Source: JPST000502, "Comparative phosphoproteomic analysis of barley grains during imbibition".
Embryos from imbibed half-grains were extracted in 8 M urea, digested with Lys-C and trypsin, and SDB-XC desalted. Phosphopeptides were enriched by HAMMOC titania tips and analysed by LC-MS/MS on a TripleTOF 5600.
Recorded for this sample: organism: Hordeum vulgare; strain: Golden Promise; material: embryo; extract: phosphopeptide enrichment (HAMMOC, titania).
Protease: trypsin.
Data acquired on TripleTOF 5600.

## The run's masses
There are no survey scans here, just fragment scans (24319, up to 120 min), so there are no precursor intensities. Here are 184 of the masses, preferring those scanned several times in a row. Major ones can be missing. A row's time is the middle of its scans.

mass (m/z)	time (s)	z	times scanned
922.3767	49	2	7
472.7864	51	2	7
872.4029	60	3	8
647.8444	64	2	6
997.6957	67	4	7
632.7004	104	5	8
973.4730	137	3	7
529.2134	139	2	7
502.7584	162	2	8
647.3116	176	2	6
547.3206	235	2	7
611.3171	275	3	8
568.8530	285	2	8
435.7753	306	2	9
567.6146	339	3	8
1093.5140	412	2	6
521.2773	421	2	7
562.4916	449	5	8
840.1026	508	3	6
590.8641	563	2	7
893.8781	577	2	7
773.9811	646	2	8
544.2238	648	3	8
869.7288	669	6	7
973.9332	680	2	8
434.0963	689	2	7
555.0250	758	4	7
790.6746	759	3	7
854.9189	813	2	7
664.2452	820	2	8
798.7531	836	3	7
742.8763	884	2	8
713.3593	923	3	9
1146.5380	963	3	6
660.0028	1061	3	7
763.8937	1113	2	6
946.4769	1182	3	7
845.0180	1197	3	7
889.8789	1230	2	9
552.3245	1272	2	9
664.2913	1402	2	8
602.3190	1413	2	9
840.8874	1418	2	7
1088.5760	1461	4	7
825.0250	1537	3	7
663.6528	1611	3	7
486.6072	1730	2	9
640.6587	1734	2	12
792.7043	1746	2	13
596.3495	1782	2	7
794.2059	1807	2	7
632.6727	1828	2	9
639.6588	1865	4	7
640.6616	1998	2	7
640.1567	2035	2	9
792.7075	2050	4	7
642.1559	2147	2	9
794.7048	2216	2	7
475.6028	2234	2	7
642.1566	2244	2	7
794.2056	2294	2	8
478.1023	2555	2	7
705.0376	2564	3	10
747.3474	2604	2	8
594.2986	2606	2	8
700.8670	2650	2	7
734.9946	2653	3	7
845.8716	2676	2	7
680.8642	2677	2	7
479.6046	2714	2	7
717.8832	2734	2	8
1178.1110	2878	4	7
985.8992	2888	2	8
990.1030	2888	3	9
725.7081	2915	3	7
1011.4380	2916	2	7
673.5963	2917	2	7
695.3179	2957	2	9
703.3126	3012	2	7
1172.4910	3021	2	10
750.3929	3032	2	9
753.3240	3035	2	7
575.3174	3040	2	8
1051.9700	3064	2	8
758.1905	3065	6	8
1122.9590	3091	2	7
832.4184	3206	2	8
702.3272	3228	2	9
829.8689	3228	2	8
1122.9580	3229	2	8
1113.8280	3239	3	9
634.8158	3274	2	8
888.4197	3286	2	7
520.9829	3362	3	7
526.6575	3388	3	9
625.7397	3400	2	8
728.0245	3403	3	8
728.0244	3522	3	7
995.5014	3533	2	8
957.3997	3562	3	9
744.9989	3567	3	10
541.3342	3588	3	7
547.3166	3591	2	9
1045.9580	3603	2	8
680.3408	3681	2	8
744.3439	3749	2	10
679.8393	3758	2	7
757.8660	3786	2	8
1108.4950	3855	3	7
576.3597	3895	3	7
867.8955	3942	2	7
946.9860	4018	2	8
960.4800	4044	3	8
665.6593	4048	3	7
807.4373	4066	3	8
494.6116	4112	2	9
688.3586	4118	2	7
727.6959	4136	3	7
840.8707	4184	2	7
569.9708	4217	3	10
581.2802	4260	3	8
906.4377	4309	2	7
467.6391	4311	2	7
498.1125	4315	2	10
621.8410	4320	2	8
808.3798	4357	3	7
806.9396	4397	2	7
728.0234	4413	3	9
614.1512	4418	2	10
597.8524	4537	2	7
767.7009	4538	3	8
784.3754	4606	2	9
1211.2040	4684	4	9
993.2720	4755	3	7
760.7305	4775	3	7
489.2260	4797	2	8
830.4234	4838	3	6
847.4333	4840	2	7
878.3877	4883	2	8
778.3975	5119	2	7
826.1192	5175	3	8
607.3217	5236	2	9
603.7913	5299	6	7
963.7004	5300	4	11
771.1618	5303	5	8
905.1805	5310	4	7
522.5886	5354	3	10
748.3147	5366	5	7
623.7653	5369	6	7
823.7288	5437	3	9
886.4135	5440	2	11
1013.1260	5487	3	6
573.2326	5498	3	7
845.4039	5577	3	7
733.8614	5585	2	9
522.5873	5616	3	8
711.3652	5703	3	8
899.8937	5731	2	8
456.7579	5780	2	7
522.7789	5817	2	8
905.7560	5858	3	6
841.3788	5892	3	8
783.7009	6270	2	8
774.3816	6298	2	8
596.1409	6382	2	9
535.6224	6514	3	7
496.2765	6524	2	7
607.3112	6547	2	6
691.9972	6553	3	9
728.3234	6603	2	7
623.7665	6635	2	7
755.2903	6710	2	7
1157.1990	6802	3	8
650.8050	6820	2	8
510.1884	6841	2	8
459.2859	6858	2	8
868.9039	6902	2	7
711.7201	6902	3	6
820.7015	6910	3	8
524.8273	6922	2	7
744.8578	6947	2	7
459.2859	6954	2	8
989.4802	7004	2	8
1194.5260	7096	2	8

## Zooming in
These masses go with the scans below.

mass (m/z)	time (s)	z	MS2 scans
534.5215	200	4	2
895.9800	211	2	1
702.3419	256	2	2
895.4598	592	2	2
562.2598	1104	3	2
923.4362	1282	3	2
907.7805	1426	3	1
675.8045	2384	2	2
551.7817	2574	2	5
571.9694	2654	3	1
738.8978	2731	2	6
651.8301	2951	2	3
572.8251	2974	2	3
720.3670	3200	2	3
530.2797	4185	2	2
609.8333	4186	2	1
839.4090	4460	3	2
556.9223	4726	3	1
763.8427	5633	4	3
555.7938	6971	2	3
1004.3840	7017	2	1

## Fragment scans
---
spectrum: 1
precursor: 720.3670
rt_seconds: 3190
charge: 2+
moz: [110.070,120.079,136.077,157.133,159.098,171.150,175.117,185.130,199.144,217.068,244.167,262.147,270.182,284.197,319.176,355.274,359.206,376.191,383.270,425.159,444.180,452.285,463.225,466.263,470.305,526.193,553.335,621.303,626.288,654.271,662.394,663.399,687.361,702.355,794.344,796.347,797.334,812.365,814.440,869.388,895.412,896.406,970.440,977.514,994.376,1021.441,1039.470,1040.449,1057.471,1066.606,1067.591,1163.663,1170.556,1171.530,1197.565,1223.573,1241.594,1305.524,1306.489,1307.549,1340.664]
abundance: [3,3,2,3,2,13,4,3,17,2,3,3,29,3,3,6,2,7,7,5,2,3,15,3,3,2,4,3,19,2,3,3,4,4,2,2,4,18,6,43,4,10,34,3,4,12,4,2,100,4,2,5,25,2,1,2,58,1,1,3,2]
Ion assignments:
  1057.471 y10
  1241.594 y12
  869.388 y8
  970.440 y9
  270.182 b3
  1170.556 y11
  626.288 y6
  812.365 y7
  199.144 b2
  463.225 y5
  171.150 a2
  383.270 b4
  376.191 y4
  355.274 a4
  814.440 b8
  1039.470 y10-H2O
  553.335 b6-H2O
  175.117 y1
  284.197 VAL internal
  621.303 y12++
  319.176 y3
  262.147 y2
  452.285 b5-H2O
  977.514 b9
  157.133 AL-CO internal
  185.130 AL internal
  470.305 b5
  794.344 y7-H2O
  1223.573 y12-H2O
  136.077 Y immonium
  1340.664 y13
  1040.449 y10-NH3
Proposed sequence: VVALSTGWYSGGSR
Posterior probability: 99%
Alternatives: none

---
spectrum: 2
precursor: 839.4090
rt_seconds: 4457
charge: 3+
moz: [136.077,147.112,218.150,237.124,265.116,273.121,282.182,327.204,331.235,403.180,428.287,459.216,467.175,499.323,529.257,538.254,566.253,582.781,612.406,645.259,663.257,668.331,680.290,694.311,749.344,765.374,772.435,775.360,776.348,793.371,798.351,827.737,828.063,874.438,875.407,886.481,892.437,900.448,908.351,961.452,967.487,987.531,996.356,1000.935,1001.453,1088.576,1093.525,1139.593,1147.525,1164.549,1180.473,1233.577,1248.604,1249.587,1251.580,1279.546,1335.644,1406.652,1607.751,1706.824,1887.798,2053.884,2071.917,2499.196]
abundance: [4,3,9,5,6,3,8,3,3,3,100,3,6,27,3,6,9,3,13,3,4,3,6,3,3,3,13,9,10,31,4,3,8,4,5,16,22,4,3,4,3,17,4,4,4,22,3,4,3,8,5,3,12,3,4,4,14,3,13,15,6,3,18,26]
Ion assignments:
  428.287 y4
  499.323 y5
  1088.576 y10
  987.531 y9
  886.481 y8
  1706.824 y16
  1335.644 y12
  1607.751 y15
  612.406 y6
  772.435 y7
  1248.604 y11
  218.150 y2
  282.182 LAP internal
  265.116 b2
  467.175 b4
  237.124 a2
  136.077 Y immonium
  273.121 SNA internal
  147.112 y1
  331.235 y3
  668.331 y12++
  1406.652 y13
Proposed sequence: YTSDIDIVSNASC[Carbamidomethyl]TTNC[Carbamidomethyl]LAPLAK as its M+2 isotope
Posterior probability: 90%
Alternatives: none

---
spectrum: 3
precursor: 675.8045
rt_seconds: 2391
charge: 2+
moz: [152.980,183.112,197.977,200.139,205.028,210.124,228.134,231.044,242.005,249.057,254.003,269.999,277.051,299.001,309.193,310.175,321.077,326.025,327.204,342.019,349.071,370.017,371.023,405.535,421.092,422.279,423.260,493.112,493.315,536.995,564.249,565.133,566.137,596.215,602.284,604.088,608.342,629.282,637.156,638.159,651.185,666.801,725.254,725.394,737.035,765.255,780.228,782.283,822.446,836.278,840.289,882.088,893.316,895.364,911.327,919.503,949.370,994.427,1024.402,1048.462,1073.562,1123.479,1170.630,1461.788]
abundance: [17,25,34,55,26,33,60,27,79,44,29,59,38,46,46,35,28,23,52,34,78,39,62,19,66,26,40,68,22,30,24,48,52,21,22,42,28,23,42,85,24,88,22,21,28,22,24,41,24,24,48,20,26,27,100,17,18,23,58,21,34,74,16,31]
Ion assignments:
  911.327 y6
  666.801 p-H2O++
  1123.479 y8
  228.134 b2
  1024.402 y7
  200.139 a2
  327.204 b3
  840.289 y5
  309.193 b3-H2O
  423.260 b4-NH3
  310.175 b3-NH3
  210.124 b2-H2O
  608.342 b6-H2O
  422.279 b4-H2O
  893.316 y6-H2O
  493.315 b5-H2O
  725.254 y4
Proposed sequence: QVVIADC[Glutathione]GQL
Posterior probability: 80%
Alternatives: something else (prob. 20%)

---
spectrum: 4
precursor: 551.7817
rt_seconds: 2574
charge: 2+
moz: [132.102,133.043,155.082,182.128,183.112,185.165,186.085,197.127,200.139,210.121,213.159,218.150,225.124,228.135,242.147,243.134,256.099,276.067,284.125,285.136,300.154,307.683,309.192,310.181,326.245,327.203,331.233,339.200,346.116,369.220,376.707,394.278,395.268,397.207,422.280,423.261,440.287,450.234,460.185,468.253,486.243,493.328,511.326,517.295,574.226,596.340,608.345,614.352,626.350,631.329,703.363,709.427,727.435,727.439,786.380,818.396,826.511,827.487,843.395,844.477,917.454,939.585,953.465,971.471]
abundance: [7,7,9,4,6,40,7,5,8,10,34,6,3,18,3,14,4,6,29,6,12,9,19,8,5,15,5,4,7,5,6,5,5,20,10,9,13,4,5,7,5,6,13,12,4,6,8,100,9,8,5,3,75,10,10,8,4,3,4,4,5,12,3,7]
Ion assignments:
  309.192 b3-H2O
  228.135 b2
  327.203 b3
  243.134 y2-NH3
  440.287 b4
  511.326 b5
  300.154 y3-NH3
  422.280 b4-H2O
  210.121 b2-H2O
  786.380 b7
  423.261 b4-NH3
  626.350 b6
  310.181 b3-NH3
  200.139 a2
  608.345 b6-H2O
  133.043 C(cam) immonium
  346.116 C[Carbamidomethyl]GQ internal
  971.471 b9
  132.102 y1
  460.185 y4-NH3
  843.395 b8
  574.226 y5-H2O
  953.465 b9-H2O
Proposed sequence: QVVIADC[Carbamidomethyl]GQL
Posterior probability: 99%
Alternatives: none

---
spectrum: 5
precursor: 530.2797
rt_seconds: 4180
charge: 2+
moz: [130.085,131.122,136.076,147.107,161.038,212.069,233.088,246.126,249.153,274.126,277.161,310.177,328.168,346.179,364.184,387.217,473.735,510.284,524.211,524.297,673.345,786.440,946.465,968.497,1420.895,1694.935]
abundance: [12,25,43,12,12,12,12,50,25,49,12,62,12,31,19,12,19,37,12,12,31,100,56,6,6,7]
Ion assignments:
  786.440 y6
  310.177 y2
  946.465 y7
  246.126 a2
  274.126 b2
  136.076 Y immonium
  510.284 y4
  673.345 y5
  364.184 LYS internal
  473.735 y7++
  130.085 y1-NH3
  328.168 y5-H2O++
  524.211 C[Carbamidomethyl]LYS internal
Proposed sequence: LC[Carbamidomethyl]LYSLYK
Posterior probability: 99%
Alternatives: none

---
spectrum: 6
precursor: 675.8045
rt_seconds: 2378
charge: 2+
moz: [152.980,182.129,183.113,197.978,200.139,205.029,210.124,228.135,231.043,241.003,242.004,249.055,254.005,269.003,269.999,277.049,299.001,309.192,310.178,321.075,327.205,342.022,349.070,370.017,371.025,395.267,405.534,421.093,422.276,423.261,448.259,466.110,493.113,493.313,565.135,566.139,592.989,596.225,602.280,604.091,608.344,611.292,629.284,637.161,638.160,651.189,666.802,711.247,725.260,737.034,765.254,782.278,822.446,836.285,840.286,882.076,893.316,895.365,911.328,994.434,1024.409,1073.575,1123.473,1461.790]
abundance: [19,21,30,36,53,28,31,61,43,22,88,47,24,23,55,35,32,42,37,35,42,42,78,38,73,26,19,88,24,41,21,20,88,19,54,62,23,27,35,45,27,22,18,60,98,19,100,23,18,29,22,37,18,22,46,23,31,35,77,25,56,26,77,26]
Ion assignments:
  666.802 p-H2O++
  1123.473 y8
  911.328 y6
  228.135 b2
  1024.409 y7
  200.139 a2
  840.286 y5
  309.192 b3-H2O
  327.205 b3
  423.261 b4-NH3
  310.178 b3-NH3
  893.316 y6-H2O
  210.124 b2-H2O
  608.344 b6-H2O
  422.276 b4-H2O
  493.313 b5-H2O
  725.260 y4
Proposed sequence: QVVIADC[Glutathione]GQL
Posterior probability: 80%
Alternatives: something else (prob. 20%)

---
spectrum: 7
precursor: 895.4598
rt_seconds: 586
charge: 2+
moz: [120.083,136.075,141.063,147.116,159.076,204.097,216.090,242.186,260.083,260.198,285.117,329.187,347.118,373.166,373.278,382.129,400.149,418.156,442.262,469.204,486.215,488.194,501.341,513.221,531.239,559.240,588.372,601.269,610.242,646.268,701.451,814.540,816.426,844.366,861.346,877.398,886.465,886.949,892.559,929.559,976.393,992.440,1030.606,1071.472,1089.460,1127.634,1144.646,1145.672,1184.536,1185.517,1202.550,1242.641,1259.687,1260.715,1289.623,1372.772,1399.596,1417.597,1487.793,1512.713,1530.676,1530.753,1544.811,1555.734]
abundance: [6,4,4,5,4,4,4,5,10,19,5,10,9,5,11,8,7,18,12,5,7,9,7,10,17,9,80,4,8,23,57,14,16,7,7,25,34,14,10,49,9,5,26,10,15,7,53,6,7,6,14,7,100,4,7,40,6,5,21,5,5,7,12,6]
Ion assignments:
  1259.687 y11
  588.372 y5
  701.451 y6
  1144.646 y10
  929.559 y8
  1372.772 y12
  886.465 p-H2O++
  1030.606 y9
  646.268 b7
  1487.793 y13
  260.198 y2
  418.156 b5
  531.239 b6
  816.426 y15++
  1089.460 b11
  886.949 p-NH3++
  814.540 y7
  1202.550 b12
  442.262 IISQ internal
  1544.811 y14
  373.278 y3
  1071.472 b11-H2O
  513.221 b6-H2O
  347.118 SSGD internal
  976.393 b10
  1530.753 b15
  1184.536 b12-H2O
  400.149 b5-H2O
  501.341 y4
  861.346 b9
  1127.634 y10-NH3
  1242.641 y11-NH3
  1185.517 b12-NH3
  1512.713 b15-H2O
  242.186 y2-H2O
  285.117 b4-H2O
  159.076 b2
Proposed sequence: ASSGDLDNTDIISQILK
Posterior probability: 99%
Alternatives: none

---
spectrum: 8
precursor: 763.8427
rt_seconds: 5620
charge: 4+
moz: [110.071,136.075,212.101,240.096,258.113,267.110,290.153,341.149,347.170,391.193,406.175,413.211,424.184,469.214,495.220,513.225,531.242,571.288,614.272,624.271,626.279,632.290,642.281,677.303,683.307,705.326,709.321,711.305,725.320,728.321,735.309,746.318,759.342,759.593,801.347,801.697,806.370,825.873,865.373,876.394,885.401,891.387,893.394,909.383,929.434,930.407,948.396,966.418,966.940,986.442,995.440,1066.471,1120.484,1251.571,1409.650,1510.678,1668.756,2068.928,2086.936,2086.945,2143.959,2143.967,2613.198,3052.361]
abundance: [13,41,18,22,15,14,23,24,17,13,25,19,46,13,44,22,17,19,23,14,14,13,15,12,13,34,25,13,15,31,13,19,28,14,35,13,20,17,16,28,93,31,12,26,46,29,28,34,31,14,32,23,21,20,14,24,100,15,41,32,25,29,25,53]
Ion assignments:
  1668.756 y18
  885.401 y19++
  3052.361 p
  929.434 y9
  136.075 Y immonium
  705.326 y15++
  966.418 b10
  2086.945 y22
  995.440 y21++
  891.387 b9-H2O
  728.321 b8-H2O
  966.940 y20++
  2143.967 y23
  876.394 y19-H2O++
  759.342 p-H2O++++
  948.396 b10-H2O
  909.383 b9
  1510.678 y16
  341.149 b3-H2O
  1066.471 y10
  614.272 b6-H2O
  240.096 b2-H2O
  513.225 b5-H2O
  1120.484 b12
  1251.571 y13
  806.370 y17++
  571.288 y5
  413.211 y3
  746.318 b8
  212.101 GPG internal
  531.242 b5
  825.873 y18-H2O++
  258.113 b2
  2068.928 y22-H2O
  1409.650 y15
  267.110 HE internal
  626.279 y13++
  759.593 p-NH3++++
  986.442 y21-H2O++
  110.071 H immonium
  632.290 b6
  683.307 y6-NH3
Proposed sequence: EQTTATGGYGPGYTGTTGTGGAHGATEGTHEK
Posterior probability: 99%
Alternatives: none

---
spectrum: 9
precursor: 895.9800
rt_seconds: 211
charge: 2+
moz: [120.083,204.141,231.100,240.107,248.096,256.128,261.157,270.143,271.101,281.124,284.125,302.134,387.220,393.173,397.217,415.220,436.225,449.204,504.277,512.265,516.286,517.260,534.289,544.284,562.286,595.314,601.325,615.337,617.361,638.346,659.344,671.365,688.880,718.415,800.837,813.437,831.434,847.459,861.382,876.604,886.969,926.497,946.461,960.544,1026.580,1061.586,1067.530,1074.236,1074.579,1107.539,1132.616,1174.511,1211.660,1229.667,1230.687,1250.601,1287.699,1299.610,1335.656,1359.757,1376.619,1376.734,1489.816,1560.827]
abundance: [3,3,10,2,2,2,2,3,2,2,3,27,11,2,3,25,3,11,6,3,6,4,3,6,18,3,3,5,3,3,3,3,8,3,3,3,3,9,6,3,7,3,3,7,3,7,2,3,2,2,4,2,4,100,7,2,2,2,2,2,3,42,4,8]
Ion assignments:
  1229.667 y12
  1376.734 y13
  302.134 b3
  415.220 b4
  562.286 b5
  231.100 b2
  847.459 y8
  688.880 y13++
  1061.586 y10
  960.544 y9
  886.969 p-H2O++
  504.277 y5
  544.284 b5-H2O
  615.337 y12++
  1211.660 y12-H2O
  1132.616 y11
  1489.816 y14
  718.415 y7
  120.083 F immonium
  926.497 b9-H2O
  270.143 PAT internal
  659.344 b6
  831.434 b8
  284.125 b3-H2O
  617.361 y6
  1287.699 b12
Proposed sequence: TEAIFPATLETISNVGK
Posterior probability: 99%
Alternatives: none

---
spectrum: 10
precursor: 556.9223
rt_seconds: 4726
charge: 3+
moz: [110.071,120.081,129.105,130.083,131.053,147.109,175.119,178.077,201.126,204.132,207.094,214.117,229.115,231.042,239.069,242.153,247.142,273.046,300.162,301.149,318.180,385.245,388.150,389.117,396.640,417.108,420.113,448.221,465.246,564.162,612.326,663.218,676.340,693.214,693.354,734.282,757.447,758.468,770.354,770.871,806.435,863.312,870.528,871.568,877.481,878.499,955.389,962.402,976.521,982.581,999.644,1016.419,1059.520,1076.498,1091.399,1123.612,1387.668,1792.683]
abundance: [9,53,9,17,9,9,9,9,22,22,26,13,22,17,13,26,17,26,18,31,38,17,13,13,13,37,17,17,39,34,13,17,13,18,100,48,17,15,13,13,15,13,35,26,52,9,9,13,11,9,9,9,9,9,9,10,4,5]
Ion assignments:
  693.354 y6
  120.081 F immonium
  877.481 y8
  465.246 y4
  318.180 y3
  301.149 y3-NH3
  204.132 y2
  693.214 b3
  448.221 y4-NH3
  806.435 y7
  396.640 b4++
  676.340 y6-NH3
  863.312 b5
  1123.612 y10
  110.071 H immonium
Proposed sequence: C[Glutathione]HFVAIDIFNGK
Posterior probability: 65%
Alternatives: C[Glutathione]HFVALDIFNGK (prob. 20%)
The I/L forms fit the peaks equally well.

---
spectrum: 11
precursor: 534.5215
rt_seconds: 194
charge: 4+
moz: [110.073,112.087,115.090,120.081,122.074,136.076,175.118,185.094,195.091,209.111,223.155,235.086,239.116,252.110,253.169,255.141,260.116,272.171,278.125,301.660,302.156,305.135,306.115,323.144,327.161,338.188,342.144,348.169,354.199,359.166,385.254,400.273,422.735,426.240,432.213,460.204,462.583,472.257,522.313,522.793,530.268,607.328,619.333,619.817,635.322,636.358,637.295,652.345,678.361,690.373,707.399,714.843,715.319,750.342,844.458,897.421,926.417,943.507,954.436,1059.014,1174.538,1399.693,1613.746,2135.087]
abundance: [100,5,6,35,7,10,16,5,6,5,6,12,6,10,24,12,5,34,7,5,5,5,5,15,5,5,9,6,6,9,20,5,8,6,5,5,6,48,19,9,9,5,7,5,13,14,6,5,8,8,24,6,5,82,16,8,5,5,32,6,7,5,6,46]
Ion assignments:
  110.073 H immonium
  750.342 b6
  472.257 b4
  120.081 F immonium
  272.171 y2
  954.436 b8
  707.399 y6
  253.169 b2-NH3
  385.254 y3
  522.313 y4
  175.118 y1
  844.458 y7
  636.358 y5
  635.322 b5
  255.141 y2-NH3
  252.110 NH internal
  136.076 Y immonium
  530.268 p-NH3++++
  522.793 y9++
  359.166 RSD internal
  690.373 y6-NH3
  897.421 b7
  422.735 y7++
  619.333 y5-NH3
  1174.538 b10-H2O
  354.199 y6++
  462.583 y12+++
  637.295 b11-H2O++
  714.843 b12++
  1613.746 b14
  239.116 HT internal
  112.087 R-NH3 immonium
  460.204 HANH internal
  619.817 y11++
  943.507 y8
Proposed sequence: LRSDYDFGHTVHANHLPR
Posterior probability: 90%
Alternatives: none

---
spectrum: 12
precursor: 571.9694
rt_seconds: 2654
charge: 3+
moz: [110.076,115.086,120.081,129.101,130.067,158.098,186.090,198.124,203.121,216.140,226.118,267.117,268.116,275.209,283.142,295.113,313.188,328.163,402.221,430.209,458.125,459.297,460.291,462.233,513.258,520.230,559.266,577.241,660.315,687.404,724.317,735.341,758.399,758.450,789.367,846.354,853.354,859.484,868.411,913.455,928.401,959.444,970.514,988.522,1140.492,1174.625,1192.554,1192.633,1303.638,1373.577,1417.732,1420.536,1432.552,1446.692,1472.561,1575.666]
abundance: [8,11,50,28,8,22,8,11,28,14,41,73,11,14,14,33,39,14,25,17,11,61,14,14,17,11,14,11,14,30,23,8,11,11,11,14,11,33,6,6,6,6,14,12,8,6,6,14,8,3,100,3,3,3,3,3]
Ion assignments:
  267.117 a2
  459.297 y4
  120.081 F immonium
  313.188 PSK internal
  295.113 b2
  859.484 y8
  687.404 y6
  724.317 b6
  430.209 FPQG internal
  275.209 y2
  283.142 PQG internal
  660.315 b6-CH4SO
  520.230 b4
  577.241 b5
  758.450 y7
  1174.625 y11-NH3
Proposed sequence: M[Oxidation]FPQGFKTADLPSKK as its M+3 isotope
Posterior probability: 99%
Alternatives: none

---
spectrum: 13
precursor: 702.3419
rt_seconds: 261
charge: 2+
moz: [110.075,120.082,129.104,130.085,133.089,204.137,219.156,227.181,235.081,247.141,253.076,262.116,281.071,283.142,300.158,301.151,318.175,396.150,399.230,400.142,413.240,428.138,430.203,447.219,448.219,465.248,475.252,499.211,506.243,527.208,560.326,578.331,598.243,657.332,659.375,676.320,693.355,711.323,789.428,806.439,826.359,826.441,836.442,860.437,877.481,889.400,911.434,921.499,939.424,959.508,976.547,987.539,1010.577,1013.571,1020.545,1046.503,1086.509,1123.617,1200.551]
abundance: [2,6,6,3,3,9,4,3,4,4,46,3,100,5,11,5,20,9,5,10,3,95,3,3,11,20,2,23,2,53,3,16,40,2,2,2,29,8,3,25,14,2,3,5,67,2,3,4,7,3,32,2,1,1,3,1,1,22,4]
Ion assignments:
  281.071 b2
  428.138 b3
  877.481 y8
  527.208 b4
  253.076 a2
  598.243 b5
  976.547 y9
  693.355 y6
  806.439 y7
  499.211 a4
  1123.617 y10
  465.248 y4
  318.175 y3
  578.331 y5
  826.359 b7
  300.158 AID internal
  448.219 y4-NH3
  400.142 a3
  204.137 y2
  711.323 b6
  129.104 y1-H2O
  120.082 F immonium
  301.151 y3-NH3
  1200.551 b10
  413.240 AIDI internal
  959.508 y9-NH3
  130.085 y1-NH3
  676.320 y6-NH3
  1086.509 b9
Proposed sequence: C[Pyro-carbamidomethyl]HFVAIDIFNGK
Posterior probability: 55%
Alternatives: C[Pyro-carbamidomethyl]HFVALDIFNGK (prob. 15%); something else (prob. 30%)
The I/L forms fit the peaks equally well.

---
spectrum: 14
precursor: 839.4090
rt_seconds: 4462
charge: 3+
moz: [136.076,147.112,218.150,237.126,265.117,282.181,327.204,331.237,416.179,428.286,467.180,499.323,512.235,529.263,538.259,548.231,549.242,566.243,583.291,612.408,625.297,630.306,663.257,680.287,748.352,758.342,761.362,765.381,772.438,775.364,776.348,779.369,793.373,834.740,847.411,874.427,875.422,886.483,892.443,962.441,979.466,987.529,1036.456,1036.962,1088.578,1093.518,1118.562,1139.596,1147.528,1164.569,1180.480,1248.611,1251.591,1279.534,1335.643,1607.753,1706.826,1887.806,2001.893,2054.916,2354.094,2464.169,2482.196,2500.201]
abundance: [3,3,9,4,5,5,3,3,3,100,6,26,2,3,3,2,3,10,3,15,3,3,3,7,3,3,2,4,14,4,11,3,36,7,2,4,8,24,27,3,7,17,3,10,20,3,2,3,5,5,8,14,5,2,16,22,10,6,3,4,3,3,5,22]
Ion assignments:
  428.286 y4
  499.323 y5
  886.483 y8
  1607.753 y15
  1088.578 y10
  987.529 y9
  1335.643 y12
  612.408 y6
  772.438 y7
  1248.611 y11
  1706.826 y16
  218.150 y2
  467.180 b4
  282.181 LAP internal
  265.117 b2
  237.126 a2
  331.237 y3
  147.112 y1
  136.076 Y immonium
Proposed sequence: YTSDIDIVSNASC[Carbamidomethyl]TTNC[Carbamidomethyl]LAPLAK as its M+2 isotope
Posterior probability: 90%
Alternatives: none

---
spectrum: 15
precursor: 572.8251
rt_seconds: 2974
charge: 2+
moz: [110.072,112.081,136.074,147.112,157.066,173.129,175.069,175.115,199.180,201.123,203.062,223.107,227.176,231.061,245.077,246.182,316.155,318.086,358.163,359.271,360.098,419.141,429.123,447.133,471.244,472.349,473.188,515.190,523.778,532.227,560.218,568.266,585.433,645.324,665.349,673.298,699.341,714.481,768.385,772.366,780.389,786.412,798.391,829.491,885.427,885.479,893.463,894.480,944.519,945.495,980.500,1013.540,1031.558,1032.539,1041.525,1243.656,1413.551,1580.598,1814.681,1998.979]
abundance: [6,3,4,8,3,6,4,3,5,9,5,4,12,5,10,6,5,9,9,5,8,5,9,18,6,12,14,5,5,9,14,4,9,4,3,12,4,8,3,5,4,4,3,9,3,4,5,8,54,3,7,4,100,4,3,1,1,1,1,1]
Ion assignments:
  1031.558 y9
  944.519 y8
  447.133 SDDE internal
  473.188 DDEI internal
  560.218 b5
  227.176 II internal
  472.349 y4
  673.298 b6
  245.077 DE internal
  829.491 y7
  201.123 b2
  358.163 DEI internal
  532.227 a5
  585.433 y5
  714.481 y6
  147.112 y1
  173.129 a2
  246.182 y2
  471.244 DEII internal
  199.180 II-CO internal
  231.061 DD internal
  316.155 b3
  359.271 y3
  1013.540 y9-H2O
  768.385 b7-H2O
Proposed sequence: ISDDEIILVK
Posterior probability: 99%
Alternatives: none

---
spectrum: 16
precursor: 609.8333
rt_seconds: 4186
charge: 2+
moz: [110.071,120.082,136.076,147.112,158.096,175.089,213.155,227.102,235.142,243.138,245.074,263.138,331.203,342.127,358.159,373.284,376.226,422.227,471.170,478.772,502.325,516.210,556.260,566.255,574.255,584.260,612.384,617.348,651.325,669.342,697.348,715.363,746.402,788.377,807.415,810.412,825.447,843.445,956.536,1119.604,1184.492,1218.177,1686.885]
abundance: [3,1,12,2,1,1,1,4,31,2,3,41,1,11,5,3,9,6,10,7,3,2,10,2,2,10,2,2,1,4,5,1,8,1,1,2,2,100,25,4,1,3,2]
Ion assignments:
  843.445 y7
  263.138 b2
  235.142 a2
  956.536 y8
  136.076 Y immonium
  471.170 PEDE internal
  584.260 PEDEL internal
  376.226 b3
  746.402 y6
  478.772 y8++
  422.227 y7++
  697.348 PEDELL internal
  227.102 PE internal
  1119.604 y9
  373.284 y3
  502.325 y4
  147.112 y1
  617.348 y5
  825.447 y7-H2O
Proposed sequence: VYLPEDELLK
Posterior probability: 99%
Alternatives: none

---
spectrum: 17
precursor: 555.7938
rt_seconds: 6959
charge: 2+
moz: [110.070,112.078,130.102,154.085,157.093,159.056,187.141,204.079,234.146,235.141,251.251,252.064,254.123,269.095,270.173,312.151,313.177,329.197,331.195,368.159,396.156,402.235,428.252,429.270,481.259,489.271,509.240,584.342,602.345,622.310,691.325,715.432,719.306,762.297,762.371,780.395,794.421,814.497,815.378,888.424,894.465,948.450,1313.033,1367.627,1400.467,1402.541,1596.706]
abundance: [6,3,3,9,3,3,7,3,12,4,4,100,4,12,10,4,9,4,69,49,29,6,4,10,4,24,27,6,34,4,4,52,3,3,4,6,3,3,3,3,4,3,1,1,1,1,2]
Ion assignments: -
Proposed sequence: no reliable match

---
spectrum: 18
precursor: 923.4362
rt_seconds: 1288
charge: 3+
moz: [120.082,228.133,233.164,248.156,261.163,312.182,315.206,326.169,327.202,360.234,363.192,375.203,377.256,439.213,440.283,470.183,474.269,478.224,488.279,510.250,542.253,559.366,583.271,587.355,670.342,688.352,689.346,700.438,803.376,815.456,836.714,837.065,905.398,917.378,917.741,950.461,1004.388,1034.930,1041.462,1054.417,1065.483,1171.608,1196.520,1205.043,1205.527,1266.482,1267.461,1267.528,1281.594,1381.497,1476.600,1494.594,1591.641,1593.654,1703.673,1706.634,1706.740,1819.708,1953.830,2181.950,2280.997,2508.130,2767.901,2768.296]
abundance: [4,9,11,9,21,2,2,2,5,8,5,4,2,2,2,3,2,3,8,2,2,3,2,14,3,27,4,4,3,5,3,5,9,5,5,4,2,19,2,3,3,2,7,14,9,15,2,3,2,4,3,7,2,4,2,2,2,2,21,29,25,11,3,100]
Ion assignments:
  2768.296 p
  2181.950 y18
  688.352 y6
  2280.997 y19
  261.163 b2
  1953.830 y16
  1034.930 y17++
  587.355 b5
  1205.043 y20++
  2508.130 y21
  233.164 a2
  248.156 y2
  228.133 VQ internal
  360.234 b3
  488.279 b4
  1196.520 y20-NH3++
  363.192 y3
  815.456 b7
  327.202 VQV internal
  375.203 FVQ internal
  950.461 y8
  700.438 b6
  120.082 F immonium
  670.342 y6-H2O
  836.714 y21+++
  478.224 y4
  803.376 y7
  1065.483 y9
  474.269 FVQV internal
  326.169 IDP internal
Proposed sequence: LFVQVIDPDEEDRFDFDPLDDTK
Posterior probability: 99%
Alternatives: none

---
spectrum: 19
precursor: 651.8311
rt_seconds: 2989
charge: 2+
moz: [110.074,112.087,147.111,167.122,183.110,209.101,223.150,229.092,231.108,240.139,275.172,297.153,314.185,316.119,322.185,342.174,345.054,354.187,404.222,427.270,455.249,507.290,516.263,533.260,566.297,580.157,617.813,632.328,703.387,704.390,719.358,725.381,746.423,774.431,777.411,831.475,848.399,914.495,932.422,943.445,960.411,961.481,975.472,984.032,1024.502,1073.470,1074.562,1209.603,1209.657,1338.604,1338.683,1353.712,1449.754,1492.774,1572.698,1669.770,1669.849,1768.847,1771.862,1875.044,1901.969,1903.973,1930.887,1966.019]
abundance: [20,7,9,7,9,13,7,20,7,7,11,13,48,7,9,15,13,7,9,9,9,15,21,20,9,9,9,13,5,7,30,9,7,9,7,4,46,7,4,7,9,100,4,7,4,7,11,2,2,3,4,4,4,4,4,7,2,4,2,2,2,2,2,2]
Ion assignments:
  961.481 y9
  848.399 y8
  719.358 y7
  229.092 b4
  533.260 y5
  342.174 b5
  632.328 y6
  275.172 y3
  1074.562 y10
  147.111 y1
  404.222 y4
  566.297 y11++
Proposed sequence: GGGGILESVQ[Deamidated]EGAK
Posterior probability: 99%
Alternatives: none

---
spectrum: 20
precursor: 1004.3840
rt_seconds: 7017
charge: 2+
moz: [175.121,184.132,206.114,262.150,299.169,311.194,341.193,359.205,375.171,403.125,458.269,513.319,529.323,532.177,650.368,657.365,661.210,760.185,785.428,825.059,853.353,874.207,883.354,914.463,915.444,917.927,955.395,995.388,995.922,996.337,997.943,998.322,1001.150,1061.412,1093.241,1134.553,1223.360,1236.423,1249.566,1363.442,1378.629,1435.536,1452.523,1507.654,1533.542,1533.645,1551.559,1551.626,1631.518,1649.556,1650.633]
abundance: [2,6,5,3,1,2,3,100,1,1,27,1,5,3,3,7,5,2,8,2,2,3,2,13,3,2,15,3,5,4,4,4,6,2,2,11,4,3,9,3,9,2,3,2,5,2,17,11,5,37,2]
Ion assignments:
  359.205 y3
  1649.556 b14
  458.269 y4
  955.395 p-H3PO4++
  914.463 y8
  1134.553 y10
  1249.566 y11
  1378.629 y12
  785.428 y7
  657.365 y6
  661.210 b6-H3PO4
  1223.360 b10
  996.337 b9-H3PO4
  1452.523 b13-H3PO4
  532.177 b5-H3PO4
  262.150 y2
  341.193 y3-H2O
  874.207 b7
  995.388 p-H2O++
  175.121 y1
  853.353 y15-H3PO4++
  1507.654 y13
  299.169 QAV internal
  403.125 b4-H3PO4
Proposed sequence: GM[Oxidation]ES[Phospho]EEDGYEQQAVPSR
Posterior probability: 99%
Alternatives: none

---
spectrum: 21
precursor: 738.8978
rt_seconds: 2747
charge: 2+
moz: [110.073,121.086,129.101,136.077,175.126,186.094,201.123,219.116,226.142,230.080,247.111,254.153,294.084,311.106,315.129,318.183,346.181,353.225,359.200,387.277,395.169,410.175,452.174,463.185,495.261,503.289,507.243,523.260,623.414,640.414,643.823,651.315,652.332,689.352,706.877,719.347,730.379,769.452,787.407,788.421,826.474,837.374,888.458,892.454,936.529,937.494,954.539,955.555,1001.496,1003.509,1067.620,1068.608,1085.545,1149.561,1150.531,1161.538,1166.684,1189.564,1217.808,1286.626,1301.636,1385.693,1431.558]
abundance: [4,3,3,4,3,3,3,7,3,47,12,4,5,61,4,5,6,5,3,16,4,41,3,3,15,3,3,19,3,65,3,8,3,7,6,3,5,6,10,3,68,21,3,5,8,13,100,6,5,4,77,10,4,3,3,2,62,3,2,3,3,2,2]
Ion assignments:
  954.539 y9
  1067.620 y10
  826.474 y8
  640.414 y6
  1166.684 y11
  311.106 b2
  410.175 b3
  837.374 b7
  523.260 b4
  387.277 y3
  495.261 a4
  937.494 y9-NH3
  247.111 M[Oxidation]V internal
  651.315 b5
  936.529 y9-H2O
  219.116 M[Oxidation]V-CO internal
  769.452 y7
  730.379 p-NH3++
  136.077 Y immonium
  315.129 QGE internal
Proposed sequence: YM[Oxidation]VIQGEPGVVIR
Posterior probability: 99%
Alternatives: none

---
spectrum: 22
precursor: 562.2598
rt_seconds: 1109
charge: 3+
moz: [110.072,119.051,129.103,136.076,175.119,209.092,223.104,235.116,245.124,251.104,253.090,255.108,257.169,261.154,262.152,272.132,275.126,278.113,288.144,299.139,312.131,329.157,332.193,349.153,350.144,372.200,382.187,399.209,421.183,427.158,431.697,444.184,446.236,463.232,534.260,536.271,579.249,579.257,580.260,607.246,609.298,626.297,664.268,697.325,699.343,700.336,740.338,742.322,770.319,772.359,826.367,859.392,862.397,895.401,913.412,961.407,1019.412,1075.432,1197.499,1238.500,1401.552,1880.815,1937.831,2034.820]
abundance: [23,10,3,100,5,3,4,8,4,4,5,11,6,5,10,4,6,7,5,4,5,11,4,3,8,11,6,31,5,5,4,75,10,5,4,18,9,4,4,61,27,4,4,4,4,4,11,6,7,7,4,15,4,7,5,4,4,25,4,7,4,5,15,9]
Ion assignments:
  136.076 Y immonium
  609.298 y5
  110.072 H immonium
  859.392 y7
  446.236 y4
  350.144 PHD internal
  895.401 b8-H2O
  772.359 y6
  288.144 b3-H2O
  421.183 b4
  463.232 PHDL internal
  261.154 y2
  913.412 b8
  332.193 y3
  534.260 b5
  826.367 b7
  697.325 b6
  129.103 y1-H2O
Proposed sequence: APHDLYESYYNANK
Posterior probability: 99%
Alternatives: none

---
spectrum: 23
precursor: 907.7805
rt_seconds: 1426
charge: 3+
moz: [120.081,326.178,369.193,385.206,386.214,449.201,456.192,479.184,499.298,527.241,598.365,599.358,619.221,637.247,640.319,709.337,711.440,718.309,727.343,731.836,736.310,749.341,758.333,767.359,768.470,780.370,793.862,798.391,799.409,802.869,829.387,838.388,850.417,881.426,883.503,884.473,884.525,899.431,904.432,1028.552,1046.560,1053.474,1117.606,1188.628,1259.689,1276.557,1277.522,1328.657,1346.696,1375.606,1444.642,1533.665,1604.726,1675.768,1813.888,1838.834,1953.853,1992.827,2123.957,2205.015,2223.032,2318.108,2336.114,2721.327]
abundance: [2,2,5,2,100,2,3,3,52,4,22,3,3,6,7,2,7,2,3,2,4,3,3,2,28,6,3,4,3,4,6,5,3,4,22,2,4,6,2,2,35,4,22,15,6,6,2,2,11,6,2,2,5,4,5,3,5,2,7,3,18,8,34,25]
Ion assignments:
  386.214 y4
  499.298 y5
  1046.560 y10
  2336.114 b23
  768.470 y8
  2721.327 p
  1117.606 y11
  883.503 y9
  598.365 y6
  2223.032 b22
  1188.628 y12
  1346.696 y14
  2318.108 b23-H2O
  711.440 y7
  2123.957 b21
  640.319 b6
  1276.557 b12
  1375.606 b13
  780.370 b8-H2O
  1259.689 y13
  829.387 b17-H2O++
  899.431 b9
  1604.726 b16
  1953.853 b19
  369.193 y4-NH3
  838.388 b17++
  798.391 b8
  802.869 b16++
  1675.768 b17
  527.241 b5
  1053.474 b21-H2O++
  881.426 b9-H2O
  793.862 b16-H2O++
  2205.015 b22-H2O
  727.343 b7
  456.192 b4
  1838.834 b18
  758.333 b15-H2O++
  767.359 b15++
  1028.552 y10-H2O
  120.081 F immonium
  385.206 DGLV internal
  731.836 b14++
  709.337 b7-H2O
  449.201 YDGL internal
  1444.642 b14-H2O
Proposed sequence: GHNFALSATFDDVSAAAYDGLVIPGGR
Posterior probability: 99%
Alternatives: none

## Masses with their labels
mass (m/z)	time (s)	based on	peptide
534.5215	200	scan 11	LRSDYDFGHTVHANHLPR
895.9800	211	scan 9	TEAIFPATLETISNVGK
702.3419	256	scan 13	C[Pyro-carbamidomethyl]HFVAIDIFNGK (uncertain)
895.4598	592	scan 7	ASSGDLDNTDIISQILK
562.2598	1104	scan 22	APHDLYESYYNANK
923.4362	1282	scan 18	LFVQVIDPDEEDRFDFDPLDDTK
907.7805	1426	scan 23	GHNFALSATFDDVSAAAYDGLVIPGGR
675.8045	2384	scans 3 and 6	QVVIADC[Glutathione]GQL (uncertain)
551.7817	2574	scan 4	QVVIADC[Carbamidomethyl]GQL
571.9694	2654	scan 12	M[Oxidation]FPQGFKTADLPSKK as its M+3 isotope
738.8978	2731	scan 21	YM[Oxidation]VIQGEPGVVIR
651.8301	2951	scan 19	GGGGILESVQ[Deamidated]EGAK
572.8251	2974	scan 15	ISDDEIILVK
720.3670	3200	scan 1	VVALSTGWYSGGSR
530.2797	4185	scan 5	LC[Carbamidomethyl]LYSLYK
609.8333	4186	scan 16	VYLPEDELLK
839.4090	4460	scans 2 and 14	YTSDIDIVSNASC[Carbamidomethyl]TTNC[Carbamidomethyl]LAPLAK as its M+2 isotope
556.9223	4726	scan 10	C[Glutathione]HFVAIDIFNGK (I or L uncertain)
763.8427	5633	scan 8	EQTTATGGYGPGYTGTTGTGGAHGATEGTHEK
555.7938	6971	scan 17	unknown
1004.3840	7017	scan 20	GM[Oxidation]ES[Phospho]EEDGYEQQAVPSR